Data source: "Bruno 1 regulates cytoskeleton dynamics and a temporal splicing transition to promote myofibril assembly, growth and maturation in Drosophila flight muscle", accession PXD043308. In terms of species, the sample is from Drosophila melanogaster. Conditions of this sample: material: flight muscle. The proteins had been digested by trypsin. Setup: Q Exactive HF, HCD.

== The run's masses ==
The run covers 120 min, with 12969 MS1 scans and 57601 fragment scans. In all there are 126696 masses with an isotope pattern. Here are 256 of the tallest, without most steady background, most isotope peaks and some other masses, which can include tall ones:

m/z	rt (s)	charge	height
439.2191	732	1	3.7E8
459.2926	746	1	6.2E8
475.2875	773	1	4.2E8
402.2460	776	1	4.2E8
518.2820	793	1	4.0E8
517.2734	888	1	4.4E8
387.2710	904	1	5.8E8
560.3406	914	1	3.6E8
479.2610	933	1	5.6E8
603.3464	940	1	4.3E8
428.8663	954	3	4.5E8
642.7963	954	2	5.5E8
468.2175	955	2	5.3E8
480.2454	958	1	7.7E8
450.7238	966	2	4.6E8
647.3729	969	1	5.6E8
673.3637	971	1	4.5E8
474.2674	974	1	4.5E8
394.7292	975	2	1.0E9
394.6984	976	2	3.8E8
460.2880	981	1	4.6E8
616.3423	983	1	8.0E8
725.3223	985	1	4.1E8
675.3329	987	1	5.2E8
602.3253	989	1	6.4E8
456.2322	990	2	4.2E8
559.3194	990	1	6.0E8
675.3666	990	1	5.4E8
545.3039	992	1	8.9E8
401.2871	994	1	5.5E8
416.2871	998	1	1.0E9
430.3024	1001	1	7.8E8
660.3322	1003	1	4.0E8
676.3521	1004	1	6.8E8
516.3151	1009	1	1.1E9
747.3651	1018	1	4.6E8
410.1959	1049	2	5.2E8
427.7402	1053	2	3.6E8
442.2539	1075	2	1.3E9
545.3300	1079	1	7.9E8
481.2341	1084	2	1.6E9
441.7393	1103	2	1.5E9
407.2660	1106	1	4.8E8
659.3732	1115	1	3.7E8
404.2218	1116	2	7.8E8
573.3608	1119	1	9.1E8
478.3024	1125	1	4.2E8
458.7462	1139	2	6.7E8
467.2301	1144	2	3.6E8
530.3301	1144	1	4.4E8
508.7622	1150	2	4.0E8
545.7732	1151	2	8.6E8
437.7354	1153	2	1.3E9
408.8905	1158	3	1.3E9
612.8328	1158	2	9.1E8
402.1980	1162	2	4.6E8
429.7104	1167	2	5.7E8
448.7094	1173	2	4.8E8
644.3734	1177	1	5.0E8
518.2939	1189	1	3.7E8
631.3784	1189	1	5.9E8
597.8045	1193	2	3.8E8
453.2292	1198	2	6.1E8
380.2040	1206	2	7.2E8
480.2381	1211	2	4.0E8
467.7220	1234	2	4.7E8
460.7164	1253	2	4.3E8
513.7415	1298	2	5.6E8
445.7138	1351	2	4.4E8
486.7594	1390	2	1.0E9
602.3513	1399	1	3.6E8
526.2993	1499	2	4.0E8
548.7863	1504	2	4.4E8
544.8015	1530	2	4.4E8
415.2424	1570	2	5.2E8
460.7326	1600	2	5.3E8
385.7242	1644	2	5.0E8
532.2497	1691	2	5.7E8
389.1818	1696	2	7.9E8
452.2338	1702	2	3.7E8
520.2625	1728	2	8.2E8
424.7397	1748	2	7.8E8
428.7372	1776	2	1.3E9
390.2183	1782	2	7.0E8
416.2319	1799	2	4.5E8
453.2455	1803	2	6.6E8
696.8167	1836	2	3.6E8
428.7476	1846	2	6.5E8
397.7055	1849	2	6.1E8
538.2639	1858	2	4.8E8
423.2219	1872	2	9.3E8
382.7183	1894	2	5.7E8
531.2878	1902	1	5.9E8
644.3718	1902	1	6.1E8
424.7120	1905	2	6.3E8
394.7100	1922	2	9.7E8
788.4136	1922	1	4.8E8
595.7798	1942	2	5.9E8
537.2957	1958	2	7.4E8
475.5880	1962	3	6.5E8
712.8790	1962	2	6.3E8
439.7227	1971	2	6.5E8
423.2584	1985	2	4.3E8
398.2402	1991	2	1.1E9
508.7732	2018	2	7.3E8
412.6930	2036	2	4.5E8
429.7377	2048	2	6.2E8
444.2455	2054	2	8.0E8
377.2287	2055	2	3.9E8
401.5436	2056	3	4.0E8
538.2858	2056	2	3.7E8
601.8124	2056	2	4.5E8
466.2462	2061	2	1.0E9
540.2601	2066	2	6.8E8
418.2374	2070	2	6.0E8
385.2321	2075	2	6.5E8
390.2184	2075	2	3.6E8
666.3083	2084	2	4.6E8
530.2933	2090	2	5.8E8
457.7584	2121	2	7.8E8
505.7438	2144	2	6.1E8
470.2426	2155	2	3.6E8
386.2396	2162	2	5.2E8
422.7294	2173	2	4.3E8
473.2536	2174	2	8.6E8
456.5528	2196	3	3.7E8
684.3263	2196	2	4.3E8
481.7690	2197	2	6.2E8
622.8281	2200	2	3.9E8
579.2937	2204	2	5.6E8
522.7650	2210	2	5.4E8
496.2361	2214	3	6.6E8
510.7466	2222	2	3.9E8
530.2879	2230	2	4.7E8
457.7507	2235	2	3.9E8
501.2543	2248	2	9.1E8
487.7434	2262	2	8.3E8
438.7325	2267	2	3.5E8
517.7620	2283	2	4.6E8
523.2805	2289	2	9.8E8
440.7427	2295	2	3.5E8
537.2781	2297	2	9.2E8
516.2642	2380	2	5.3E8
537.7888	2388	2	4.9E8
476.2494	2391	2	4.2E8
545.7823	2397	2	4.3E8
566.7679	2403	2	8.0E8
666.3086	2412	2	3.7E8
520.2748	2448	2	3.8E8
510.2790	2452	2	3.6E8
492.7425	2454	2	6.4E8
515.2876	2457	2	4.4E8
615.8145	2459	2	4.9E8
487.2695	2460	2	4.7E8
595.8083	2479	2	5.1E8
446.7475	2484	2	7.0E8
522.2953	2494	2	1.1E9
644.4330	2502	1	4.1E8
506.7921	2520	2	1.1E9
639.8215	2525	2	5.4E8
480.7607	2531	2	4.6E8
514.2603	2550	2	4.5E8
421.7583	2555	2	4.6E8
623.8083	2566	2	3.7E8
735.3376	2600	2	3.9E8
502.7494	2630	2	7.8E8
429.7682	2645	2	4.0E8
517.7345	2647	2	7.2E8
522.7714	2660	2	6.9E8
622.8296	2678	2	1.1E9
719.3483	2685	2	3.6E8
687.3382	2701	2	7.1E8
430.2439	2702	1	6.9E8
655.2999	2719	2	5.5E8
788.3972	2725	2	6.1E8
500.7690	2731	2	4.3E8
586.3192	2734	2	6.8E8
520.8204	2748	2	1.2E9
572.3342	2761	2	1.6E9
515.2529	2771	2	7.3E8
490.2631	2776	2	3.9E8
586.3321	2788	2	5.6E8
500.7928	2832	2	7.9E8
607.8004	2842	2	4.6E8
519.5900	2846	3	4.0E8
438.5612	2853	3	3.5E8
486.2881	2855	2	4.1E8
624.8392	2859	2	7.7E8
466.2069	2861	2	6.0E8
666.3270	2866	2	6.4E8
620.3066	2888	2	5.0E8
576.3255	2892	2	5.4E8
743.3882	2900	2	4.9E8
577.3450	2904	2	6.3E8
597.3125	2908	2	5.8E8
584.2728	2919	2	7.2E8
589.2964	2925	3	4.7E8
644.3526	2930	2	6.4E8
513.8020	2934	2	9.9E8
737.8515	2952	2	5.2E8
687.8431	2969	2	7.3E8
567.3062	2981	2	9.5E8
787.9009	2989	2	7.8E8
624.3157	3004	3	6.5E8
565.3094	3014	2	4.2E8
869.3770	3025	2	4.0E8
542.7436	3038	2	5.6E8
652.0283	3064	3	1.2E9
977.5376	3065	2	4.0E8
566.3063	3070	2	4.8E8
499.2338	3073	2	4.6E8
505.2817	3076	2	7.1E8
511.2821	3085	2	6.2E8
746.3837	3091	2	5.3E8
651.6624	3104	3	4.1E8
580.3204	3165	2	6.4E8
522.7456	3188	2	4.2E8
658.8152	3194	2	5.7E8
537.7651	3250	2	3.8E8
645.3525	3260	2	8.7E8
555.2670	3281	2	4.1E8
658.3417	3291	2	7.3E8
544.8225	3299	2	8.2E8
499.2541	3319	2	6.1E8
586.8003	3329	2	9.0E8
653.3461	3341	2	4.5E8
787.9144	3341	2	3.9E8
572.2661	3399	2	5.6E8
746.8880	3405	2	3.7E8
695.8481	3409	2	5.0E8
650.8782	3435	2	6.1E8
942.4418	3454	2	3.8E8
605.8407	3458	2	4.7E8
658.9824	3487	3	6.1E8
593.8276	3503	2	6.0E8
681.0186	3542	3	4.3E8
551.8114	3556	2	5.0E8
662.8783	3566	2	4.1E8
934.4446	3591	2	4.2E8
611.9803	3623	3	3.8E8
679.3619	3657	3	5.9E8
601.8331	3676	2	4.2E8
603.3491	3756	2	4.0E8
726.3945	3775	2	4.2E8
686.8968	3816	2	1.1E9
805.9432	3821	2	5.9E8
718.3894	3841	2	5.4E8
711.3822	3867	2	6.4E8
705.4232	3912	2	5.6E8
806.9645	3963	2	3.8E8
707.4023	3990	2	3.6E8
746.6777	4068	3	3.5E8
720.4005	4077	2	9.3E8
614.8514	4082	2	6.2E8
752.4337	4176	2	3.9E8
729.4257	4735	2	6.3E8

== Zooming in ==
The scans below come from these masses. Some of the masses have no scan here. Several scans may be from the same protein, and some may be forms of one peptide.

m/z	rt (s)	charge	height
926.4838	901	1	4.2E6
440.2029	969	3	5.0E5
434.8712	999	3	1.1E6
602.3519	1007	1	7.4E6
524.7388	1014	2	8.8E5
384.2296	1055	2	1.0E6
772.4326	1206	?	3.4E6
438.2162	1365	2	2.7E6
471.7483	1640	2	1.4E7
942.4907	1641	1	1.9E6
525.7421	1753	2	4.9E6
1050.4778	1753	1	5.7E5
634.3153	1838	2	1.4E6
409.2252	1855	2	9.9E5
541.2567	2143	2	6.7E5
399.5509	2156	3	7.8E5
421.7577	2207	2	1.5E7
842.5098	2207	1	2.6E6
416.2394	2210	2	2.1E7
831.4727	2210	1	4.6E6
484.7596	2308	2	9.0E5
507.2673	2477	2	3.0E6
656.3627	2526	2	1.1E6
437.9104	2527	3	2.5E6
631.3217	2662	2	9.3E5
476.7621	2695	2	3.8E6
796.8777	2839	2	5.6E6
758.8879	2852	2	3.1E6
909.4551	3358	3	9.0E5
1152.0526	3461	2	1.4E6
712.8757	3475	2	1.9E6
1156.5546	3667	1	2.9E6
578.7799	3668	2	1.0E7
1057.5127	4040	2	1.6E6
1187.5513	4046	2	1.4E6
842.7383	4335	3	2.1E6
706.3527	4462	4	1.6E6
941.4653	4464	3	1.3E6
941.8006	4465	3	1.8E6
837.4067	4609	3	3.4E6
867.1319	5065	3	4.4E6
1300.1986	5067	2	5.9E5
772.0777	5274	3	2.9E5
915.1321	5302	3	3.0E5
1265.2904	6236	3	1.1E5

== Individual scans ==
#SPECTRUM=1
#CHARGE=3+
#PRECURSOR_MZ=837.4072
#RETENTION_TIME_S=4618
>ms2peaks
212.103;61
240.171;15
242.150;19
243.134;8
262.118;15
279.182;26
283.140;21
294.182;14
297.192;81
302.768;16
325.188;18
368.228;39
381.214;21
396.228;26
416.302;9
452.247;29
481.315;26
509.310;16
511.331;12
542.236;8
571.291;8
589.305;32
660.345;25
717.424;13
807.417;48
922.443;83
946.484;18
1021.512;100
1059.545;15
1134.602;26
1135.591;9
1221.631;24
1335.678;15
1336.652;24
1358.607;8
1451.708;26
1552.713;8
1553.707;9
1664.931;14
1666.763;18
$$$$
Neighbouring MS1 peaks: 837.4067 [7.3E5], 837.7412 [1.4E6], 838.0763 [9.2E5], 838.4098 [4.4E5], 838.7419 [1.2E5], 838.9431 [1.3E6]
Likeliest peptide: GPGIALGMFNTDDSIVDFAHASFK (secure)
From: Isocitrate dehydrogenase [NADP] (Idh, B7Z0E0)
Ions assigned:
212.10	b3+
242.15	int GIA
262.12	int FN
294.18	y2+
297.19	a4+
325.19	b4+
368.23	a5+
381.21	y3+
396.23	b5+
452.25	y4+
481.32	a6+
509.31	b6+
571.29	y5-H2O+
589.31	y5+
660.35	y6+
807.42	y7+
922.44	y8+
1021.51	y9+
1059.55	b11+
1134.60	y10+
1221.63	y11+
1336.65	y12+
1358.61	b14-H2O+
1451.71	y13+
1552.71	y14+
1553.71	y14+ 13C
1666.76	y15+

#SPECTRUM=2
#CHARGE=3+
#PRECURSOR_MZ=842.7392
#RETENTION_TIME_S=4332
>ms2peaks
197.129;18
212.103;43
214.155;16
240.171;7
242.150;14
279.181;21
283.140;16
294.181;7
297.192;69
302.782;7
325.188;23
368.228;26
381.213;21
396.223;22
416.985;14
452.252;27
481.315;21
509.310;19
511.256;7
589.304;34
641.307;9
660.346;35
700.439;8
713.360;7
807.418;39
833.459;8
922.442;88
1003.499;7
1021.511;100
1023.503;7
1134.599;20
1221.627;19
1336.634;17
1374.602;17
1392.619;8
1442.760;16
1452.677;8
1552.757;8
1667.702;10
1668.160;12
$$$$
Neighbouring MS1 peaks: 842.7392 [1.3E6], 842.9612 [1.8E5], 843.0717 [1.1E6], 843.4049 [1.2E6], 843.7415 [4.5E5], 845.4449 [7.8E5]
Compared with scan 1, the neutral mass is about 16.00 Da heavier. Shared peaks include that scan's y5+, y6+, y7+, y8+, y9+, y10+, y11+ and y12+.
Likeliest peptide: GPGIALGM(+15.99)FNTDDSIVDFAHASFK (secure)
From: Isocitrate dehydrogenase [NADP] (Idh, B7Z0E0)
Ions assigned:
212.10	b3+
242.15	int GIA
294.18	y2+
297.19	a4+
325.19	b4+
368.23	a5+
381.21	y3+
396.22	b5+
452.25	y4+
481.32	a6+
509.31	b6+
511.26	y9++
589.30	y5+
660.35	y6+
713.36	b8+
807.42	y7+
922.44	y8+
1003.50	y9-H2O+
1021.51	y9+
1134.60	y10+
1221.63	y11+
1336.63	y12+
1374.60	b14-H2O+
1392.62	b14+
1552.76	y14+

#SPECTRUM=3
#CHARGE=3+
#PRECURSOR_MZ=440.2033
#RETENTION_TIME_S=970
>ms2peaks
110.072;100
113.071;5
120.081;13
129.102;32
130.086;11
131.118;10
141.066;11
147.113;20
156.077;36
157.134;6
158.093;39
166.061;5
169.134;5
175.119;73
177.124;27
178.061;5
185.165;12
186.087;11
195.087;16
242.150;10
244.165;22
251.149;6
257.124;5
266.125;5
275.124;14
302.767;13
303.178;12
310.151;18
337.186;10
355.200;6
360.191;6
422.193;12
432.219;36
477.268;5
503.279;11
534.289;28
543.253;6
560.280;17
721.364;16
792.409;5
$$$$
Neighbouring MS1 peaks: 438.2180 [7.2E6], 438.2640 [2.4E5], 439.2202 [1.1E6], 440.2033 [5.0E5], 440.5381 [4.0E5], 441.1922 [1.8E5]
Likeliest peptide: NAGHM(+15.99)APHDQPK (probable)
From: Carboxypeptidase (anon-WO02059370.13, Q9VDT5)
Ions assigned:
110.07	imm(H)
129.10	y1-H2O+
130.09	y1-NH3+
147.11	y1+
158.09	a2+
186.09	b2+
244.17	y2+
266.13	int AGH
355.20	y3-NH3+
721.36	y6+
792.41	y7+

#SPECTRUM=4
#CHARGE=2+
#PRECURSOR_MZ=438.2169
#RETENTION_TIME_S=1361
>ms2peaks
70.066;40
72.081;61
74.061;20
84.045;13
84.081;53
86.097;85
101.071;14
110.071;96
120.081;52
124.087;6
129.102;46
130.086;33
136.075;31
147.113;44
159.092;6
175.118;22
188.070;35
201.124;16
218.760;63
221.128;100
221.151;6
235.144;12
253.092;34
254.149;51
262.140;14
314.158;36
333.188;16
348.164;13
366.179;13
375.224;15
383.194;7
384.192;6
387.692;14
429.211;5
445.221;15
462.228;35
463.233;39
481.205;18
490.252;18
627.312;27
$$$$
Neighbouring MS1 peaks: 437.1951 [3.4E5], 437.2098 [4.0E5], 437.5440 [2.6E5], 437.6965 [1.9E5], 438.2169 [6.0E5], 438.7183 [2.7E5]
Likeliest peptide: TFHDLDK (secure)
From: Carboxypeptidase (anon-WO02059370.13, Q9VDT5)
Ions assigned:
74.06	a1+
84.08	imm(K-NH3)
86.10	imm(L/I)
110.07	imm(H)
120.08	imm(F)
129.10	y1-H2O+
130.09	y1-NH3+
147.11	y1+
221.13	a2+
253.09	int HD
262.14	y2+
314.16	y5++
366.18	int HDL
375.22	y3+
387.69	y6++
429.21	parent-H2O++
481.21	int HDLD
490.25	y4+
627.31	y5+

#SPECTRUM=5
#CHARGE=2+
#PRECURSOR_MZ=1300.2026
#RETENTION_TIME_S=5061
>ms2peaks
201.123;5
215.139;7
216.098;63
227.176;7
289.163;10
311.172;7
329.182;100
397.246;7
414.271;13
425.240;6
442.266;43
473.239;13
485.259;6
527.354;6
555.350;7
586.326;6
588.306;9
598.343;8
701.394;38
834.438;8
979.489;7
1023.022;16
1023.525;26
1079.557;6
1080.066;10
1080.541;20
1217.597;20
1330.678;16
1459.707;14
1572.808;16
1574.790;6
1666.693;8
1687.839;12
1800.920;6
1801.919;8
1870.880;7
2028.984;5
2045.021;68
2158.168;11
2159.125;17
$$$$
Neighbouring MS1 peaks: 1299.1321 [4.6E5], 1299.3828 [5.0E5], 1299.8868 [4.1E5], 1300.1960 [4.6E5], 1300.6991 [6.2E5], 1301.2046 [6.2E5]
Likeliest peptide: SQLILPFLDIELHTYDLGIENR (probable)
From: Isocitrate dehydrogenase [NADP] (Idh, B7Z0E0)
Ions assigned:
216.10	b2+
227.18	int LI
289.16	y2+
311.17	b3-H2O+
329.18	b3+
414.27	a4+
425.24	b4-NH3+
442.27	b4+
473.24	int PFLD
527.35	a5+
555.35	b5+
586.33	int PFLDI
588.31	y5+
701.39	y6+
979.49	y8+
1023.02	y17++
1023.53	y17++ 13C
1079.56	y18++
1080.07	y18++ 13C
1080.54	y9+
1217.60	y10+
1330.68	y11+
1459.71	y12+
1572.81	y13+
1687.84	y14+
1800.92	y15+
1801.92	y15+ 13C
2045.02	y17+

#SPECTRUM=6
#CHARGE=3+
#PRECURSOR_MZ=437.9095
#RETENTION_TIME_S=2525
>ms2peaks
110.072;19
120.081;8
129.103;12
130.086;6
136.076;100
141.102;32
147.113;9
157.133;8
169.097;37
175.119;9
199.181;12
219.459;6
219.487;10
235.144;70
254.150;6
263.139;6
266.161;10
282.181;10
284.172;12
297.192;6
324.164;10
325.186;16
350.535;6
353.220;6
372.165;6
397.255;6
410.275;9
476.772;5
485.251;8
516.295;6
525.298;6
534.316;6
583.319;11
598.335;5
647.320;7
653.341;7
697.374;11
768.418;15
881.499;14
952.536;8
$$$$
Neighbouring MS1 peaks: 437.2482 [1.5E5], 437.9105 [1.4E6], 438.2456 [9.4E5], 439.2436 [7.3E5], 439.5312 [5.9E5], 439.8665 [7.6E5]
Likeliest peptide: YVPALAYHIHK (probable)
From: Carboxypeptidase (anon-WO02059370.13, Q9VDT5)
Ions assigned:
110.07	imm(H)
129.10	y1-H2O+
130.09	y1-NH3+
136.08	imm(Y)
141.10	int PA-CO
147.11	y1+
169.10	int PA
235.14	a2+
263.14	b2+
266.16	y2-H2O+
282.18	int PAL
284.17	y2+
350.54	y9+++
353.22	int PALA
372.17	int AYH
397.26	y3+
476.77	y8++
485.25	int LAYH
525.30	y9++
534.32	y4+
653.34	int PALAYH
697.37	y5+
768.42	y6+
881.50	y7+
952.54	y8+

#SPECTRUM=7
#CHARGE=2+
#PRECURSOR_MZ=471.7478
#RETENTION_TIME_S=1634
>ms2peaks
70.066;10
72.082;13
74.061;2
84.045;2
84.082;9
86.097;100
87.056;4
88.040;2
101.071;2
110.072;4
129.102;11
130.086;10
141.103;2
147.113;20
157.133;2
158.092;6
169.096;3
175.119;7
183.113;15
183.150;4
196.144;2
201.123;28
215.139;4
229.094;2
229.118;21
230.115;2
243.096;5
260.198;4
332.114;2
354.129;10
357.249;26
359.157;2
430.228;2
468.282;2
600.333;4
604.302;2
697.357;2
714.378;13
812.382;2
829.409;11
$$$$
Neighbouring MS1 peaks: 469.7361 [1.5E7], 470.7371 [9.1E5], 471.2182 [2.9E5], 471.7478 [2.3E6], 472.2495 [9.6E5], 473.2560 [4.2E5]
Likeliest peptide: LDNNEPLK (secure)
From: Isocitrate dehydrogenase [NADP] (Idh, B7Z0E0)
Ions assigned:
70.07	imm(P)
84.05	imm(E-H2O)
84.08	imm(K-NH3)
86.10	imm(L/I)
87.06	imm(N)
88.04	imm(D)
129.10	y1-H2O+
130.09	y1-NH3+
147.11	y1+
201.12	a2+
229.09	int NN
229.12	b2+
260.20	y2+
357.25	y3+
468.28	y4-H2O+
600.33	y5+
697.36	y6-NH3+
714.38	y6+
812.38	y7-NH3+
829.41	y7+

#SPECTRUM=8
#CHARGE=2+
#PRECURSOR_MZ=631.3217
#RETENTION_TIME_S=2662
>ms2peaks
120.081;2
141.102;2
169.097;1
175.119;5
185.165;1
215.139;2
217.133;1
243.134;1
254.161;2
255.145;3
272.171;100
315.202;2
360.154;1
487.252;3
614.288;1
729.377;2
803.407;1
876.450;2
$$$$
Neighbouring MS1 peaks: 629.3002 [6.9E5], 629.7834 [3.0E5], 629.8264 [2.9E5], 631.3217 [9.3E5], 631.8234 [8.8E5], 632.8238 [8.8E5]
Likeliest peptide: GETVTLLDNSGR (uncertain)
From: Short stop, isoform H (shot, A1Z9J3), if the peptide is right
Ions assigned:
175.12	y1+

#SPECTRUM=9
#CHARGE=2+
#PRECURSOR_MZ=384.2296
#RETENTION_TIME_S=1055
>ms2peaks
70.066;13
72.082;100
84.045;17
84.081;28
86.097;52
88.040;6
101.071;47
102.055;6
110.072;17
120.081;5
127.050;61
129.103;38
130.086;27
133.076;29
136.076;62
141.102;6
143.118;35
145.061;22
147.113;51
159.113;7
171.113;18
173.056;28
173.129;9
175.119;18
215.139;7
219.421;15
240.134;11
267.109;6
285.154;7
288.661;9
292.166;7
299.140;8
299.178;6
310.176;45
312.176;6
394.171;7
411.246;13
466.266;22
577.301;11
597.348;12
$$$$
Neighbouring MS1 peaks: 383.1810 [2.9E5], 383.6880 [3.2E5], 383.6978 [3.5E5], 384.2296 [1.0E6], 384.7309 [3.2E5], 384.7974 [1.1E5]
Likeliest peptide: VASVVHR (probable)
From: Calcium/calmodulin-dependent protein kinase type II alpha chain (CaMKII, Q00168)
Ions assigned:
72.08	imm(V)
110.07	imm(H)
143.12	a2+
171.11	b2+
175.12	y1+
240.13	b3-H2O+
299.18	y5++
312.18	y2+
411.25	y3+
597.35	y5+

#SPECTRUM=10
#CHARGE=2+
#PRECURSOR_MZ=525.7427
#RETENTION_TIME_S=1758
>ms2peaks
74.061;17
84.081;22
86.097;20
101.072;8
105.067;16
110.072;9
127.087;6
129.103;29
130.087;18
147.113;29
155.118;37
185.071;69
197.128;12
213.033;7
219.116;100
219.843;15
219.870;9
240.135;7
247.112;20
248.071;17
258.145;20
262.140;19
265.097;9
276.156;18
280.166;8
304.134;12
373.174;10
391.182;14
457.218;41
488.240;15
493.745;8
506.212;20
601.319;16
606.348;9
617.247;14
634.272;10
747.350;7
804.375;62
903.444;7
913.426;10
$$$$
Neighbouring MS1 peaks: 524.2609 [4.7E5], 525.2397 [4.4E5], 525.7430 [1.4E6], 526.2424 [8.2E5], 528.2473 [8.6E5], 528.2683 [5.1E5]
Likeliest peptide: M(+15.99)VGLQDEDK (secure)
From: GEO01508p1 (Dmel\CG8993, Q9W022)
Ions assigned:
84.08	imm(K-NH3)
86.10	imm(L/I)
101.07	imm(Q)
129.10	y1-H2O+
130.09	y1-NH3+
147.11	y1+
219.12	a2+
240.14	b3-CH4SO+
247.11	b2+
262.14	y2+
304.13	b3+
373.17	y3-H2O+
391.18	y3+
493.75	parent-CH4SO++
506.21	y4+
617.25	y5-NH3+
634.27	y5+
747.35	y6+
804.38	y7+
903.44	y8+

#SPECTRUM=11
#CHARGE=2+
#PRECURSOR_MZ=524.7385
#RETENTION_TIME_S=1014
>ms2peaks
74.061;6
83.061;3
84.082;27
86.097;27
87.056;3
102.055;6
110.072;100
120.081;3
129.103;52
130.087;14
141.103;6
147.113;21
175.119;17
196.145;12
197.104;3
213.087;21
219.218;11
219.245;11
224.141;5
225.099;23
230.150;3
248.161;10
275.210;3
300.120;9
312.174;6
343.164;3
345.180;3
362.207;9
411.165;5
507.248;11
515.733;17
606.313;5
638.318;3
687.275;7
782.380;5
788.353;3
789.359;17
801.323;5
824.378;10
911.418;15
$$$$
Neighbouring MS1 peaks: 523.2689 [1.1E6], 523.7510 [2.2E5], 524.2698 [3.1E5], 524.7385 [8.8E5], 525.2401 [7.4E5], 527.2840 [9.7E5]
Likeliest peptide: HSGEFENTK (secure)
From: Short stop, isoform H (shot, A1Z9J3)
Ions assigned:
74.06	imm(T)
84.08	imm(K-NH3)
87.06	imm(N)
102.06	imm(E)
110.07	imm(H)
120.08	imm(F)
129.10	y1-H2O+
130.09	y1-NH3+
147.11	y1+
197.10	a2+
225.10	b2+
230.15	y2-H2O+
248.16	y2+
345.18	y3-NH3+
362.21	y3+
411.17	b4+
515.73	parent-H2O++
638.32	y5+
687.28	b6+
801.32	b7+
824.38	y7+
911.42	y8+

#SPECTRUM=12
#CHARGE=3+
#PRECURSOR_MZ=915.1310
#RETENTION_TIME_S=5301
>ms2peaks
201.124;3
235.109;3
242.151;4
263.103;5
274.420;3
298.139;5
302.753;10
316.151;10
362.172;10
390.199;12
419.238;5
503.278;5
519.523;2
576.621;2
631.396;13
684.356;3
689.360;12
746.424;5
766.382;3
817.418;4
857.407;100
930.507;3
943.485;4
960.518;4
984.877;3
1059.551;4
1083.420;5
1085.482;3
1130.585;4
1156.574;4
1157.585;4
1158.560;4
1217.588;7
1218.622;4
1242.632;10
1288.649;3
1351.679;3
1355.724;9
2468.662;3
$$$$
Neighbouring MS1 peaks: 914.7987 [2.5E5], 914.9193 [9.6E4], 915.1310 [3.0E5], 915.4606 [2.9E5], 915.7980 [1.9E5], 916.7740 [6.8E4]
Likeliest peptide: LSDLDSLQHFLGQASAELQWLNEK with an M+1 precursor (secure)
From: Short stop, isoform H (shot, A1Z9J3)
Ions assigned:
201.12	b2+
298.14	b3-H2O+
316.15	b3+
390.20	y3+
503.28	y4+
689.36	y5+
817.42	y6+
930.51	y7+
1059.55	y8+
1130.59	y9+
1156.57	b10+
1157.59	y20++
1288.65	y11+

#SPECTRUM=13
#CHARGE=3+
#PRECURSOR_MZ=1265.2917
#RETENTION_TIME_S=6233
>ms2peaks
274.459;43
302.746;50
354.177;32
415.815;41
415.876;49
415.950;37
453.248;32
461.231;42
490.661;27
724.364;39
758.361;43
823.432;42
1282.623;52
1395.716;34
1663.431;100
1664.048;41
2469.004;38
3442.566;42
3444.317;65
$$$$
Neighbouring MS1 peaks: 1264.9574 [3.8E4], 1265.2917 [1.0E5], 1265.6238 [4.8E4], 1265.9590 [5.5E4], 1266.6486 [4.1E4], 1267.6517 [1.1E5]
Likeliest peptide: ELQPQQVPSEVDNLLSETENFISSTTANFIANEK with an M+1 precursor (uncertain)
From: Short stop, isoform H (shot, A1Z9J3), if the peptide is right
Ions assigned:
354.18	int QPQ
453.25	int PQQV
461.23	y4+
724.36	b6+
823.43	b7+
1282.62	y12+
1395.72	y13+

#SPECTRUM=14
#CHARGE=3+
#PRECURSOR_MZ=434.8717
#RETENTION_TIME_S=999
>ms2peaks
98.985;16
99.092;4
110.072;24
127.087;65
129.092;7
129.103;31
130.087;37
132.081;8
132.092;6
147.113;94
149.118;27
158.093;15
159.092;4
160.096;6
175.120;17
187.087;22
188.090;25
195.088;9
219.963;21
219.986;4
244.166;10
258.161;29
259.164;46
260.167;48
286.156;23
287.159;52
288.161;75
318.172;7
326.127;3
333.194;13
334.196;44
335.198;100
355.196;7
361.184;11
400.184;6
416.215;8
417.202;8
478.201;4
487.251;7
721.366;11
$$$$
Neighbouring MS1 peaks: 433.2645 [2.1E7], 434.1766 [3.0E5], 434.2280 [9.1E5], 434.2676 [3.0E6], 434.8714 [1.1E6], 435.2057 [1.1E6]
Relative to scan 3, this peptide measures about 15.99 Da lighter. The peaks in common include scan 3's y1+, y2+ and y6+.
Likeliest peptide: NAGHMAPHDQPK (probable)
From: Carboxypeptidase (anon-WO02059370.13, Q9VDT5)
Ions assigned:
110.07	imm(H)
129.10	y1-H2O+
130.09	y1-NH3+
147.11	y1+
158.09	a2+
244.17	y2+
326.13	int GHM
355.20	y3-NH3+
361.18	y6++
487.25	y4+
721.37	y6+

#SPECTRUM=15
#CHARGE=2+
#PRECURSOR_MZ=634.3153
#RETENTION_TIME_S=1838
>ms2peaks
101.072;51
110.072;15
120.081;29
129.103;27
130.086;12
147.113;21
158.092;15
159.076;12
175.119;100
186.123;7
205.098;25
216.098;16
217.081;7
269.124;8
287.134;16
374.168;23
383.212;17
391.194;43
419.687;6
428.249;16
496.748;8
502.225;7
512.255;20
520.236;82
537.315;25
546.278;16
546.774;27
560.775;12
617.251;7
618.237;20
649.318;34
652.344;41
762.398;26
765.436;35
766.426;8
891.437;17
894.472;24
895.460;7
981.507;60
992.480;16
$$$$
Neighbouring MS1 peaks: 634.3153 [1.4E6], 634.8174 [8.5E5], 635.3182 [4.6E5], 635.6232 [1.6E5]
Likeliest peptide: FGATEIHEAHR (secure)
From: NF-kappa-B inhibitor cactus (cact, Q03017)
Ions assigned:
110.07	imm(H)
120.08	imm(F)
158.09	y1-NH3+
175.12	y1+
205.10	b2+
383.21	y3+
496.75	y8++
512.26	y4+
560.78	y10++
649.32	y5+
762.40	y6+
891.44	y7+
992.48	y8+

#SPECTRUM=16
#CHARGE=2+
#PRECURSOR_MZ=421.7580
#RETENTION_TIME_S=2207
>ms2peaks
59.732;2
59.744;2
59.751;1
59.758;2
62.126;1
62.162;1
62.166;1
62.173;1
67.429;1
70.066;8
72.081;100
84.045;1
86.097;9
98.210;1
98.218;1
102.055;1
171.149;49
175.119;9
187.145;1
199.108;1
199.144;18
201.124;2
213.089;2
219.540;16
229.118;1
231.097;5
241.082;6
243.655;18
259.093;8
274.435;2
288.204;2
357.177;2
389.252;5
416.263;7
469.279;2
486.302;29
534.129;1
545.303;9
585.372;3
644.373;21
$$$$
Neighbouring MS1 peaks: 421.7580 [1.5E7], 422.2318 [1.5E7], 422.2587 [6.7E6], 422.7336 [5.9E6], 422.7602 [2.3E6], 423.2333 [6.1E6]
Likeliest peptide: VVVEQLR (secure)
From: Guanine nucleotide-binding protein subunit gamma-1 (Ggamma1, P38040)
Ions assigned:
72.08	imm(V)
84.05	imm(E-H2O)
86.10	imm(L/I)
102.06	imm(E)
171.15	a2+
175.12	y1+
199.14	b2+
201.12	int VE-CO
229.12	int VE
288.20	y2+
357.18	int VEQ
416.26	y3+
545.30	y4+
644.37	y5+

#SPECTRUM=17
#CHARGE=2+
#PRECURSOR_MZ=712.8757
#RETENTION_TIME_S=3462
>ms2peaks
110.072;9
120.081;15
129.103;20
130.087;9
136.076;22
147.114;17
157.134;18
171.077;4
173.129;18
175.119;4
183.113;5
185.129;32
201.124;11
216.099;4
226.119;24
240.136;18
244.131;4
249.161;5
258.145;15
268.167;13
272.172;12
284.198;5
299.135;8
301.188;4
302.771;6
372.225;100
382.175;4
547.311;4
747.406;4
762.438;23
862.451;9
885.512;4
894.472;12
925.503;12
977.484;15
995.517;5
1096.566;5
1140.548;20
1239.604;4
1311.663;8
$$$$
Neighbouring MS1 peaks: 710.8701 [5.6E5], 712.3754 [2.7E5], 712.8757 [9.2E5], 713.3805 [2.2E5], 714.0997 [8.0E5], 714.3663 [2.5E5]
Likeliest peptide: ISGATTFDFIPQK (secure)
From: Calcium/calmodulin-dependent protein kinase type II alpha chain (CaMKII, Q00168)
Ions assigned:
120.08	imm(F)
129.10	y1-H2O+
130.09	y1-NH3+
147.11	y1+
173.13	a2+
183.11	b2-H2O+
201.12	b2+
216.10	int SGA
226.12	int PQ
240.14	b3-H2O+
258.15	b3+
372.23	y3+
747.41	y6+
894.47	y7+
995.52	y8+
1096.57	y9+
1311.66	y12+

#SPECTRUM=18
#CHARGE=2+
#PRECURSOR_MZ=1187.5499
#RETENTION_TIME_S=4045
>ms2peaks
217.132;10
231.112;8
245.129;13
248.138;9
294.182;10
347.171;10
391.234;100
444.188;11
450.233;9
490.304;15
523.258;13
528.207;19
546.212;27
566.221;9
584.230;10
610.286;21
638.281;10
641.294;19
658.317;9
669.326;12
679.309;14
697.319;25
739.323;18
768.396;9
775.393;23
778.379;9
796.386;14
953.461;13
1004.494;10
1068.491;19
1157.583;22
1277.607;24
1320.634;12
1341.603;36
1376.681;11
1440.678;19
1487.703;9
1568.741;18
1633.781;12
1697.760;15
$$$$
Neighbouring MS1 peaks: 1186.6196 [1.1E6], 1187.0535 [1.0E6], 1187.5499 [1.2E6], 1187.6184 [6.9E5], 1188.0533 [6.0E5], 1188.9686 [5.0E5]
Likeliest peptide: QFADTLEQVC(+57.02)IDTIESGAM(+15.99)TK with an M+1 precursor (secure)
From: Isocitrate dehydrogenase [NADP] (Idh, B7Z0E0)
Ions assigned:
248.14	a2+
347.17	b3+
444.19	b4-H2O+
523.26	y5+
546.21	b5-NH3+
610.29	y6+
658.32	b6-H2O+
739.32	y7+
953.46	y9+
1004.49	y10-CH4SO+
1068.49	y10+
1277.61	y12-CH4SO+
1341.60	y12+
1376.68	y13-CH4SO+
1440.68	y13+
1568.74	y14+
1633.78	y15-CH4SO+
1697.76	y15+

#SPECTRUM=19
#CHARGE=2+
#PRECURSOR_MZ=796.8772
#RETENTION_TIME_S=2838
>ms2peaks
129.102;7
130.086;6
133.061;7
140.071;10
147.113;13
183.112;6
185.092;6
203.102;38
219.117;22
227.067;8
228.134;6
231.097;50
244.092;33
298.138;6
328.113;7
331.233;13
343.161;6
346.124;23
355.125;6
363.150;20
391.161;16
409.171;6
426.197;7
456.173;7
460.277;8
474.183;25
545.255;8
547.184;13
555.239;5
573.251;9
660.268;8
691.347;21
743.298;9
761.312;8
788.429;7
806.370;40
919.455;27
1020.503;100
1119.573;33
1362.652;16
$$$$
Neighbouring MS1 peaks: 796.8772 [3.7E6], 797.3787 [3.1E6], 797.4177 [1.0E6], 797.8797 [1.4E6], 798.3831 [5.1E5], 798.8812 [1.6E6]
Likeliest peptide: TEDQVTIDC(+57.02)AEAIK (secure)
From: Isocitrate dehydrogenase [NADP] (Idh, B7Z0E0)
Ions assigned:
129.10	y1-H2O+
130.09	y1-NH3+
147.11	y1+
203.10	a2+
228.13	int QV
231.10	b2+
244.09	int DQ
328.11	b3-H2O+
331.23	y3+
343.16	int DQV
346.12	b3+
456.17	b4-H2O+
460.28	y4+
474.18	b4+
545.26	a5+
555.24	b5-H2O+
573.25	b5+
691.35	y6+
806.37	y7+
919.46	y8+
1020.50	y9+
1119.57	y10+
1362.65	y12+

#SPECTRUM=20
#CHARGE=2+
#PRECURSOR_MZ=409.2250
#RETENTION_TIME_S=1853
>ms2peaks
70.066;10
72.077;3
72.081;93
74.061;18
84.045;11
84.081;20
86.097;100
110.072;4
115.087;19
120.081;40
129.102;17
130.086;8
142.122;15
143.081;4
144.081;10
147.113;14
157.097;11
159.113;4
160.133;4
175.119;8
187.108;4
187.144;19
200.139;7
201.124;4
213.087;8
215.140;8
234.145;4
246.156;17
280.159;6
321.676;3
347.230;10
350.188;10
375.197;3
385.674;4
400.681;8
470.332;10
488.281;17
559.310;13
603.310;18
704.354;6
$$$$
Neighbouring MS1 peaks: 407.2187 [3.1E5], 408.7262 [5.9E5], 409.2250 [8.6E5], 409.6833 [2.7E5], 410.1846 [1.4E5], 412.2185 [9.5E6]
Likeliest peptide: LTDLEAR (secure)
From: a variant or close relative of Short stop, isoform H (shot, A1Z9J3)
Ions assigned:
74.06	imm(T)
84.05	imm(E-H2O)
86.10	imm(L/I)
175.12	y1+
187.14	a2+
215.14	b2+
246.16	y2+
375.20	y3+
488.28	y4+
603.31	y5+
704.35	y6+

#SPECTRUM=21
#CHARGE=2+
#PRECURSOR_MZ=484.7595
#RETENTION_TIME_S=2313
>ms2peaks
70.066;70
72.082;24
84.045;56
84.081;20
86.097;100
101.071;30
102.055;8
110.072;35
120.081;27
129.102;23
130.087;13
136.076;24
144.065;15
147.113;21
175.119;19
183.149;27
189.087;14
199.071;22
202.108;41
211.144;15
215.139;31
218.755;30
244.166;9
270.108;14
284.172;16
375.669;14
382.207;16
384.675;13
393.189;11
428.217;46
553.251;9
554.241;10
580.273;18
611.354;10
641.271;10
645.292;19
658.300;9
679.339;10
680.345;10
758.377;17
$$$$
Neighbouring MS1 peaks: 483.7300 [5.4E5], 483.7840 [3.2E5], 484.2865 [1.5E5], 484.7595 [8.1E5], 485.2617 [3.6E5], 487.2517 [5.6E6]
Likeliest peptide: LPLYM(+15.99)STK (secure)
From: Isocitrate dehydrogenase [NADP] (Idh, B7Z0E0)
Ions assigned:
70.07	imm(P)
84.08	imm(K-NH3)
86.10	imm(L/I)
129.10	y1-H2O+
130.09	y1-NH3+
136.08	imm(Y)
147.11	y1+
183.15	a2+
211.14	b2+
428.22	y7++
645.29	y5+
758.38	y6+

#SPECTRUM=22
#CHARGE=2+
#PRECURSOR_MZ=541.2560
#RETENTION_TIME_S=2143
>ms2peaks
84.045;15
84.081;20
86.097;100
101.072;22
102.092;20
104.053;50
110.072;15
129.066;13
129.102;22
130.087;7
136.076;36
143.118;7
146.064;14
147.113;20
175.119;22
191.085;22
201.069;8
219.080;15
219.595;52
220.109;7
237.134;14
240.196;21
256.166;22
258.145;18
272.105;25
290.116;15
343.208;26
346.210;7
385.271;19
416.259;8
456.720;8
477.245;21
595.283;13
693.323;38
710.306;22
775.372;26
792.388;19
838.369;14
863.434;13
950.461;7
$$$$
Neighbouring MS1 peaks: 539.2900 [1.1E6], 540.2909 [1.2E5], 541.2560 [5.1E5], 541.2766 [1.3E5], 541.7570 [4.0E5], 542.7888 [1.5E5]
Likeliest peptide: MSAVSEMAQK (secure)
From: a variant or close relative of Isocitrate dehydrogenase [NADP] (Idh, B7Z0E0)
Ions assigned:
84.05	imm(E-H2O)
84.08	imm(K-NH3)
101.07	imm(Q)
104.05	imm(M)
129.10	y1-H2O+
130.09	y1-NH3+
147.11	y1+
191.09	a2+
201.07	b2-H2O+
219.08	b2+
258.15	y2-NH3+
272.11	b3-H2O+
290.12	b3+
346.21	y3+
477.25	y4+
693.32	y6+
775.37	y7-NH3+
792.39	y7+
863.43	y8+
950.46	y9+

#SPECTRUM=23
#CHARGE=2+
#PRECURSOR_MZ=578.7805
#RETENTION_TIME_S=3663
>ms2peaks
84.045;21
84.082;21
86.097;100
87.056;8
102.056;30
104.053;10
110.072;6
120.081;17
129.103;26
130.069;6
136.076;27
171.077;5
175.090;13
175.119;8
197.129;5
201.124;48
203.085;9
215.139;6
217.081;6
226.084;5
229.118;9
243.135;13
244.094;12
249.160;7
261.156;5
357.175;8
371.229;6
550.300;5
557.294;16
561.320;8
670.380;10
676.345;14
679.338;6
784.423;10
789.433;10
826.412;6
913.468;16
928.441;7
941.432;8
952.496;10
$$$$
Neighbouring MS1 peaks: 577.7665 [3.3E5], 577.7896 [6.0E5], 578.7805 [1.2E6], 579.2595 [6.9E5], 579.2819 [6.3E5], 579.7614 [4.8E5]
Likeliest peptide: DIFEDLYNK (probable)
From: Isocitrate dehydrogenase [NADP] (Idh, B7Z0E0)
Ions assigned:
84.05	imm(E-H2O)
84.08	imm(K-NH3)
86.10	imm(L/I)
87.06	imm(N)
102.06	imm(E)
120.08	imm(F)
129.10	y1-H2O+
136.08	imm(Y)
201.12	a2+
229.12	b2+
261.16	y2+
928.44	y7+

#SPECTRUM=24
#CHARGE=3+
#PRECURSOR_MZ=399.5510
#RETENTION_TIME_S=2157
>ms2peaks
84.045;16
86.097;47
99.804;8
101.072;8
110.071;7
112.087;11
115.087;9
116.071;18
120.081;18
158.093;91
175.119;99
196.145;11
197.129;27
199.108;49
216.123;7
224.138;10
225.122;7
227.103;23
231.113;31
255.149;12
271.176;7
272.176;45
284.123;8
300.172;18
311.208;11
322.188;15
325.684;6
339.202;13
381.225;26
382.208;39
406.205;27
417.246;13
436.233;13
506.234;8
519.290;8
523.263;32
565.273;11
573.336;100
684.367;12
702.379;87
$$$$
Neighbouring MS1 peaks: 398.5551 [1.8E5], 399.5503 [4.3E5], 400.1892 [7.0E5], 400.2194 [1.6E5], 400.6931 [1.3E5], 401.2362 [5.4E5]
Likeliest peptide: ALHNELLSSGR (secure)
From: Short stop, isoform H (shot, A1Z9J3)
Ions assigned:
84.05	imm(E-H2O)
86.10	imm(L/I)
110.07	imm(H)
112.09	imm(R-NH3)
158.09	y1-NH3+
175.12	y1+
322.19	b3+
406.21	y4+
436.23	b4+
519.29	y5+
565.27	b5+

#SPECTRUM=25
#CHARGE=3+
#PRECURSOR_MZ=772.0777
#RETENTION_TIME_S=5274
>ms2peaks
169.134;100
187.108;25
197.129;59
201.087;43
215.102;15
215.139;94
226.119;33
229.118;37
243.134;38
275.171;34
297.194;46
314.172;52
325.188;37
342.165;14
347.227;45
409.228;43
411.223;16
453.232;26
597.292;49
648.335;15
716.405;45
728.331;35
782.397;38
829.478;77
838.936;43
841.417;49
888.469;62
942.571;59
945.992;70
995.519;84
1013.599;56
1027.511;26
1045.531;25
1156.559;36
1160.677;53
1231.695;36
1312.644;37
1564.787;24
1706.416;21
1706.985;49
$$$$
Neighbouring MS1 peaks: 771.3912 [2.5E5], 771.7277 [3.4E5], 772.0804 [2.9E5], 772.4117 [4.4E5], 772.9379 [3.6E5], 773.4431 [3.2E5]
Likeliest peptide: AGPVVDVLGDEMTRIIWDSIK (probable)
From: Isocitrate dehydrogenase [NADP] (Idh, B7Z0E0)
Ions assigned:
226.12	b3+
297.19	a4+
325.19	b4+
347.23	y3+
411.22	int PVVD
648.34	y5+
782.40	y13++
838.94	y14++
888.47	y15++
945.99	y16++
995.52	y17++
Looks chimeric with: EALAFAILEQALGAK (2+), giving b2+ 201.09, y3+ 275.17, b3+ 314.17, b8+ 829.48, y10+ 1013.60

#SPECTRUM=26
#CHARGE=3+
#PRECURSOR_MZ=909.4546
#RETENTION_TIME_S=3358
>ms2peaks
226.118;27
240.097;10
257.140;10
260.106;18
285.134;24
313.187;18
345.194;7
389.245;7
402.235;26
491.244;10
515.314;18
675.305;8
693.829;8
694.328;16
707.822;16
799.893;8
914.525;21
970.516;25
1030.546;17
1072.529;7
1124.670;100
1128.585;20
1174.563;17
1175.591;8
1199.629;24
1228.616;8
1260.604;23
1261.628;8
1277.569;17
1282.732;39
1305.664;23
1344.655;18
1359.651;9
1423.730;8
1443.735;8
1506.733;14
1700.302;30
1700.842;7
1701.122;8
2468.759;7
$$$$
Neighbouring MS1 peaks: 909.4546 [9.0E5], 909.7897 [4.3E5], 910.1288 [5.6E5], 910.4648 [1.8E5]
Likeliest peptide: HFQELGHDVVDHLAGTPDAQAVEIK (probable)
From: Short stop, isoform H (shot, A1Z9J3)
Ions assigned:
257.14	a2+
285.13	b2+
389.25	y3+
694.33	b6-H2O+
707.82	b12++
799.89	b14++
970.52	y9+
1128.59	y11+
1199.63	y12+
1277.57	b11+
Looks chimeric with: LAQFVDDGGNVLVAGSEK (2+), giving b3+ 313.19, y5+ 491.24, y11+ 1030.55, y13+ 1260.60, y15+ 1506.73

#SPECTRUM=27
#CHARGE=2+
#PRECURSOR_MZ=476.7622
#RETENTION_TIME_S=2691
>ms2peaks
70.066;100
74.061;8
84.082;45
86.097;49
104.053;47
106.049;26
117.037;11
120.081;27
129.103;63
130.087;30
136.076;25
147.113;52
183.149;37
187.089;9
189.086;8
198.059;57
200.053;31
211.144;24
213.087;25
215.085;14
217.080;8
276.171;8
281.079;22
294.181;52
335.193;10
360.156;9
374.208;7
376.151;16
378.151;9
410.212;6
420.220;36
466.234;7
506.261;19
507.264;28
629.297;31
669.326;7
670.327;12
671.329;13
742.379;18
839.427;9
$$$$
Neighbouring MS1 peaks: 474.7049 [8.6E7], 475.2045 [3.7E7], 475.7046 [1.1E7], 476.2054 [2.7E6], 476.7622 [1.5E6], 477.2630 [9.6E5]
Compared with scan 21, the neutral mass is about 15.99 Da lighter. The peaks in common include scan 21's b2+ and y1+. Moved by the same mass, divided by the ion's charge: scan 21's y5+ to 629.30, y6+ to 742.38, y7++ to 420.22.
Likeliest peptide: LPLYMSTK (secure)
From: Isocitrate dehydrogenase [NADP] (Idh, B7Z0E0)
Ions assigned:
70.07	imm(P)
74.06	imm(T)
84.08	imm(K-NH3)
86.10	imm(L/I)
104.05	imm(M)
129.10	y1-H2O+
130.09	y1-NH3+
136.08	imm(Y)
147.11	y1+
183.15	a2+
189.09	int ST
211.14	b2+
335.19	y3+
374.21	int PLY
420.22	y7++
466.23	y4+
629.30	y5+
742.38	y6+
839.43	y7+

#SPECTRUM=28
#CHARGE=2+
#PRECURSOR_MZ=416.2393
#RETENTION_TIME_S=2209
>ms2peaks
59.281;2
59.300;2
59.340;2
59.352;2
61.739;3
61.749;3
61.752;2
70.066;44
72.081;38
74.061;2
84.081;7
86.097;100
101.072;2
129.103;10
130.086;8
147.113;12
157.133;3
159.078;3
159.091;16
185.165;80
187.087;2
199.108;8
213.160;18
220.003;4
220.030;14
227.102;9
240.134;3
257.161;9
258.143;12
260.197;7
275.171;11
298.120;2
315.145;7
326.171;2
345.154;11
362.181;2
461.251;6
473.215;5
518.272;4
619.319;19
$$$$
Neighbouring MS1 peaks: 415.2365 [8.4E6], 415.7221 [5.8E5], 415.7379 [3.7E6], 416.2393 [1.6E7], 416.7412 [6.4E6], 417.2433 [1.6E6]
Likeliest peptide: LVTGWQK (secure)
From: Isocitrate dehydrogenase [NADP] (Idh, B7Z0E0)
Ions assigned:
72.08	imm(V)
74.06	imm(T)
84.08	imm(K-NH3)
86.10	imm(L/I)
101.07	imm(Q)
129.10	y1-H2O+
130.09	y1-NH3+
147.11	y1+
159.08	int TG
159.09	imm(W)
185.17	a2+
213.16	b2+
257.16	y2-H2O+
258.14	y2-NH3+
275.17	y2+
315.15	int WQ
345.15	int TGW
461.25	y3+
473.22	int TGWQ
518.27	y4+
619.32	y5+

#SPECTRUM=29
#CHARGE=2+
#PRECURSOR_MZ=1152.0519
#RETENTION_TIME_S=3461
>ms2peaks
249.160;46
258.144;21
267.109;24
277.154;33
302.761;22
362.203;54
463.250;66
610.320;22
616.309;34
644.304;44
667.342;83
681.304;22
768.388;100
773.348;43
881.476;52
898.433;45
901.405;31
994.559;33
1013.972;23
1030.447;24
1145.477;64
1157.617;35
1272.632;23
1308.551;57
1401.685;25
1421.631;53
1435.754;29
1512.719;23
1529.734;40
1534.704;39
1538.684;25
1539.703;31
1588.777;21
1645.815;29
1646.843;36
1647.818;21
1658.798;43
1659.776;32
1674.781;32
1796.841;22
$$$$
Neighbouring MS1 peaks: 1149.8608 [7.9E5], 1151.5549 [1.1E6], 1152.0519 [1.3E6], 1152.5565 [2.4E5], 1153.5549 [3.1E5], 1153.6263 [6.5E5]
Likeliest peptide: YITEHEQEDYLLTGFTSQK with an M+1 precursor (secure)
From: Guanine nucleotide-binding protein subunit gamma-1 (Ggamma1, P38040)
Ions assigned:
249.16	a2+
258.14	y2-NH3+
267.11	int EH
277.15	b2+
362.20	y3+
463.25	y4+
610.32	y5+
616.31	a5+
644.30	b5+
667.34	y6+
768.39	y7+
773.35	b6+
881.48	y8+
898.43	y15++
901.41	b7+
994.56	y9+
1030.45	b8+
1145.48	b9+
1157.62	y10+
1272.63	y11+
1308.55	b10+
1401.69	y12+
1421.63	b11+
1512.72	y13-NH3+
1529.73	y13+
1534.70	b12+
1658.80	y14+
1674.78	b14-H2O+

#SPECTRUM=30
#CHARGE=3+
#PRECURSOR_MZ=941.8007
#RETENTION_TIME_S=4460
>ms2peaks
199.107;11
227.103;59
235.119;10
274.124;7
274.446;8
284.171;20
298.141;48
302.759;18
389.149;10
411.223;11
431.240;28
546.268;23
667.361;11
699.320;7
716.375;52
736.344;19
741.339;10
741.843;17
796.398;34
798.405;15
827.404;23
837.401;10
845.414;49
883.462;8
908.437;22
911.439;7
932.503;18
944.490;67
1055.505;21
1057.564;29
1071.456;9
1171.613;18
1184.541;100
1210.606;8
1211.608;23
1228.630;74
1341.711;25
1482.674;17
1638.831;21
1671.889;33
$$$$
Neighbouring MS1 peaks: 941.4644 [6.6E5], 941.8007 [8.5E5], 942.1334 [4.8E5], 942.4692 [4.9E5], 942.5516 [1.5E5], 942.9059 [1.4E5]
Likeliest peptide: IC(+57.02)DPHLTAFEPEALGNLVEGIDFHK with an M+1 precursor (secure)
From: Calcium/calmodulin-dependent protein kinase type II alpha chain (CaMKII, Q00168)
Ions assigned:
199.11	int EP-CO
227.10	int EP
235.12	int PH
274.12	b2+
284.17	y2+
298.14	int PEA
389.15	b3+
411.22	int PEAL
431.24	y3+
546.27	y4+
667.36	int PHLTAF
716.38	y6+
736.34	b6+
741.34	b13++
741.84	b13++ 13C
827.40	y7-H2O+
837.40	b7+
845.41	y7+
908.44	b8+
944.49	y8+
1055.51	b9+
1057.56	y9+
1171.61	y10+
1184.54	b10+
1210.61	y11-H2O+
1211.61	y11-NH3+
1228.63	y11+
1341.71	y12+
1638.83	y15+

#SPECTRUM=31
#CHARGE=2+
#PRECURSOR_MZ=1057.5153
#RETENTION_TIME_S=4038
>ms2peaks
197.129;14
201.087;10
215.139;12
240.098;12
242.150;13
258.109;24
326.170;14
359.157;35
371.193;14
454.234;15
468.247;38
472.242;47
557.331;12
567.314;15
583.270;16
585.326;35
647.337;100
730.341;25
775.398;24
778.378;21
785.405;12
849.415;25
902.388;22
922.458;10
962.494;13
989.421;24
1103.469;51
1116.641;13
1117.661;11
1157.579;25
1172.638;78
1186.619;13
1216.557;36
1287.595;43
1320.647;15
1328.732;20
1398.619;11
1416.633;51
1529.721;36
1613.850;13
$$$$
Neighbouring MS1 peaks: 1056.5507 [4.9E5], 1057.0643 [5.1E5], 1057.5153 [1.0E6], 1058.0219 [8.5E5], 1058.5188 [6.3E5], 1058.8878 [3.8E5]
Likeliest peptide: ITEQLIEAINSGDFDGYTK (secure)
From: Calcium/calmodulin-dependent protein kinase type II alpha chain (CaMKII, Q00168)
Ions assigned:
197.13	b2-H2O+
201.09	int EA
215.14	b2+
240.10	int EQ-H2O
242.15	int QL
258.11	int EQ
326.17	b3-H2O+
359.16	int TEQ
371.19	int EQL
454.23	b4-H2O+
468.25	y4+
472.24	b4+
557.33	a5+
567.31	b5-H2O+
583.27	y5+
585.33	b5+
730.34	y6+
902.39	y8+
989.42	y9+
1103.47	y10+
1216.56	y11+
1287.60	y12+
1398.62	y13-H2O+
1416.63	y13+
1529.72	y14+

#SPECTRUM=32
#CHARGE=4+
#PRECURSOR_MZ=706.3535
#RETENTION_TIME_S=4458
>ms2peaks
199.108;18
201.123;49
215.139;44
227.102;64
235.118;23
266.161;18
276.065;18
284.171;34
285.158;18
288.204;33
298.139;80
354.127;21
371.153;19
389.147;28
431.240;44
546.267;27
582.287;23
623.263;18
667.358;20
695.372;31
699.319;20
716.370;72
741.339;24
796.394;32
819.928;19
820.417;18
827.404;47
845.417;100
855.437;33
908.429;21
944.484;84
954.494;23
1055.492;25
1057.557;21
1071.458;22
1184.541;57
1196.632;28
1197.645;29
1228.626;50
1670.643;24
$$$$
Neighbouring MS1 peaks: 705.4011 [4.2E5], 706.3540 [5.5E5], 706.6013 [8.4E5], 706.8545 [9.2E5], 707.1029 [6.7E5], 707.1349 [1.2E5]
Likeliest peptide: IC(+57.02)DPHLTAFEPEALGNLVEGIDFHK (secure)
From: Calcium/calmodulin-dependent protein kinase type II alpha chain (CaMKII, Q00168)
Ions assigned:
199.11	int EP-CO
215.14	int LT
227.10	int EP
235.12	int PH
266.16	y2-H2O+
276.07	int C(+57.02)D
284.17	y2+
285.16	int LGN
298.14	int PEA
389.15	b3+
431.24	y3+
546.27	y4+
582.29	int PEALGN
623.26	b5+
667.36	int PHLTAF
716.37	y6+
741.34	b13++
819.93	y15++
827.40	y7-H2O+
845.42	y7+
908.43	b8+
944.48	y8+
1055.49	b9+
1057.56	y9+
1184.54	b10+
1228.63	y11+

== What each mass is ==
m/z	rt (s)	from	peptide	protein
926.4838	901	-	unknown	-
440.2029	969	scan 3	NAGHM(+15.99)APHDQPK	Carboxypeptidase (Q9VDT5)
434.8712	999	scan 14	NAGHMAPHDQPK	Carboxypeptidase (Q9VDT5)
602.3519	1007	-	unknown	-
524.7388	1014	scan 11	HSGEFENTK	shot
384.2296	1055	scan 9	VASVVHR	CaMKII
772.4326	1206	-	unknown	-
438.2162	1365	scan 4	TFHDLDK	Carboxypeptidase (Q9VDT5)
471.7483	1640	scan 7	LDNNEPLK	Idh
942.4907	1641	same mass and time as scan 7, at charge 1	LDNNEPLK	Idh
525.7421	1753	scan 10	M(+15.99)VGLQDEDK	GEO01508p1 (Q9W022)
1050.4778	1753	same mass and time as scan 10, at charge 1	M(+15.99)VGLQDEDK	GEO01508p1 (Q9W022)
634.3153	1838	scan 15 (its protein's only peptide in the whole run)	FGATEIHEAHR	cact (rests on one peptide)
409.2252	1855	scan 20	LTDLEAR	a variant or close relative of shot
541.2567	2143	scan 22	MSAVSEMAQK	a variant or close relative of Idh
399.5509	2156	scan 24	ALHNELLSSGR	shot
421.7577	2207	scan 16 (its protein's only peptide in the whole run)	VVVEQLR	Ggamma1 (rests on one peptide)
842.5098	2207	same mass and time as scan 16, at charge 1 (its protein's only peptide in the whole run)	VVVEQLR	Ggamma1 (rests on one peptide)
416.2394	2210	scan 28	LVTGWQK	Idh
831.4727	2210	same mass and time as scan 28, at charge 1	LVTGWQK	Idh
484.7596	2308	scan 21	LPLYM(+15.99)STK	Idh
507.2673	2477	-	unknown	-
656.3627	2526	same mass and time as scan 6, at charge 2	YVPALAYHIHK	Carboxypeptidase (Q9VDT5)
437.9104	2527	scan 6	YVPALAYHIHK	Carboxypeptidase (Q9VDT5)
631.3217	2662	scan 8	GETVTLLDNSGR (uncertain)	shot, if the peptide is right
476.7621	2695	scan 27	LPLYMSTK	Idh
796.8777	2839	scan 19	TEDQVTIDC(+57.02)AEAIK	Idh
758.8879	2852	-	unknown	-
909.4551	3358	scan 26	HFQELGHDVVDHLAGTPDAQAVEIK	shot
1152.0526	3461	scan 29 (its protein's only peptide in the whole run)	YITEHEQEDYLLTGFTSQK with an M+1 precursor	Ggamma1 (rests on one peptide)
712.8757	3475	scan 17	ISGATTFDFIPQK	CaMKII
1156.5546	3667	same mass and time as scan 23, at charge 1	DIFEDLYNK	Idh
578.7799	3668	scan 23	DIFEDLYNK	Idh
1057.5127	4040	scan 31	ITEQLIEAINSGDFDGYTK	CaMKII
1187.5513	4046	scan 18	QFADTLEQVC(+57.02)IDTIESGAM(+15.99)TK with an M+1 precursor	Idh
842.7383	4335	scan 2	GPGIALGM(+15.99)FNTDDSIVDFAHASFK	Idh
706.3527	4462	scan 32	IC(+57.02)DPHLTAFEPEALGNLVEGIDFHK	CaMKII
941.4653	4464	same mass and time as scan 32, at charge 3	IC(+57.02)DPHLTAFEPEALGNLVEGIDFHK	CaMKII
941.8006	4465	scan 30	IC(+57.02)DPHLTAFEPEALGNLVEGIDFHK with an M+1 precursor	CaMKII
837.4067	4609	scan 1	GPGIALGMFNTDDSIVDFAHASFK	Idh
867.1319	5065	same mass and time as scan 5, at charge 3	SQLILPFLDIELHTYDLGIENR	Idh
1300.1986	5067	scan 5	SQLILPFLDIELHTYDLGIENR	Idh
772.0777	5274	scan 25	AGPVVDVLGDEMTRIIWDSIK	Idh
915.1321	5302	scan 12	LSDLDSLQHFLGQASAELQWLNEK with an M+1 precursor	shot
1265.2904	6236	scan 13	ELQPQQVPSEVDNLLSETENFISSTTANFIANEK with an M+1 precursor (uncertain)	shot, if the peptide is right

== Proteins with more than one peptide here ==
- Scans 1, 2, 5, 7, 18, 19, 21, 22, 23, 25, 27 and 28: 10 peptides of Isocitrate dehydrogenase [NADP] (Idh, B7Z0E0) or of its close relatives.
- Scans 3, 4, 6 and 14: 3 peptides of Carboxypeptidase (anon-WO02059370.13, Q9VDT5). These scans cover residues 222-232, 360-366 and 457-468 of its 482 residues.
- Scans 9, 17, 30, 31 and 32: 4 peptides of Calcium/calmodulin-dependent protein kinase type II alpha chain (CaMKII, Q00168). These scans cover residues 278-284, 396-439 and 518-530 of its 530 residues.
- Scans 11, 12, 20, 24 and 26: 5 peptides of Short stop, isoform H (shot, A1Z9J3) or of its close relatives. Scans 8 and 13 may belong here too.
- Scans 16 and 29: 2 peptides of Guanine nucleotide-binding protein subunit gamma-1 (Ggamma1, P38040). These scans cover residues 13-19 and 39-57 of its 70 residues.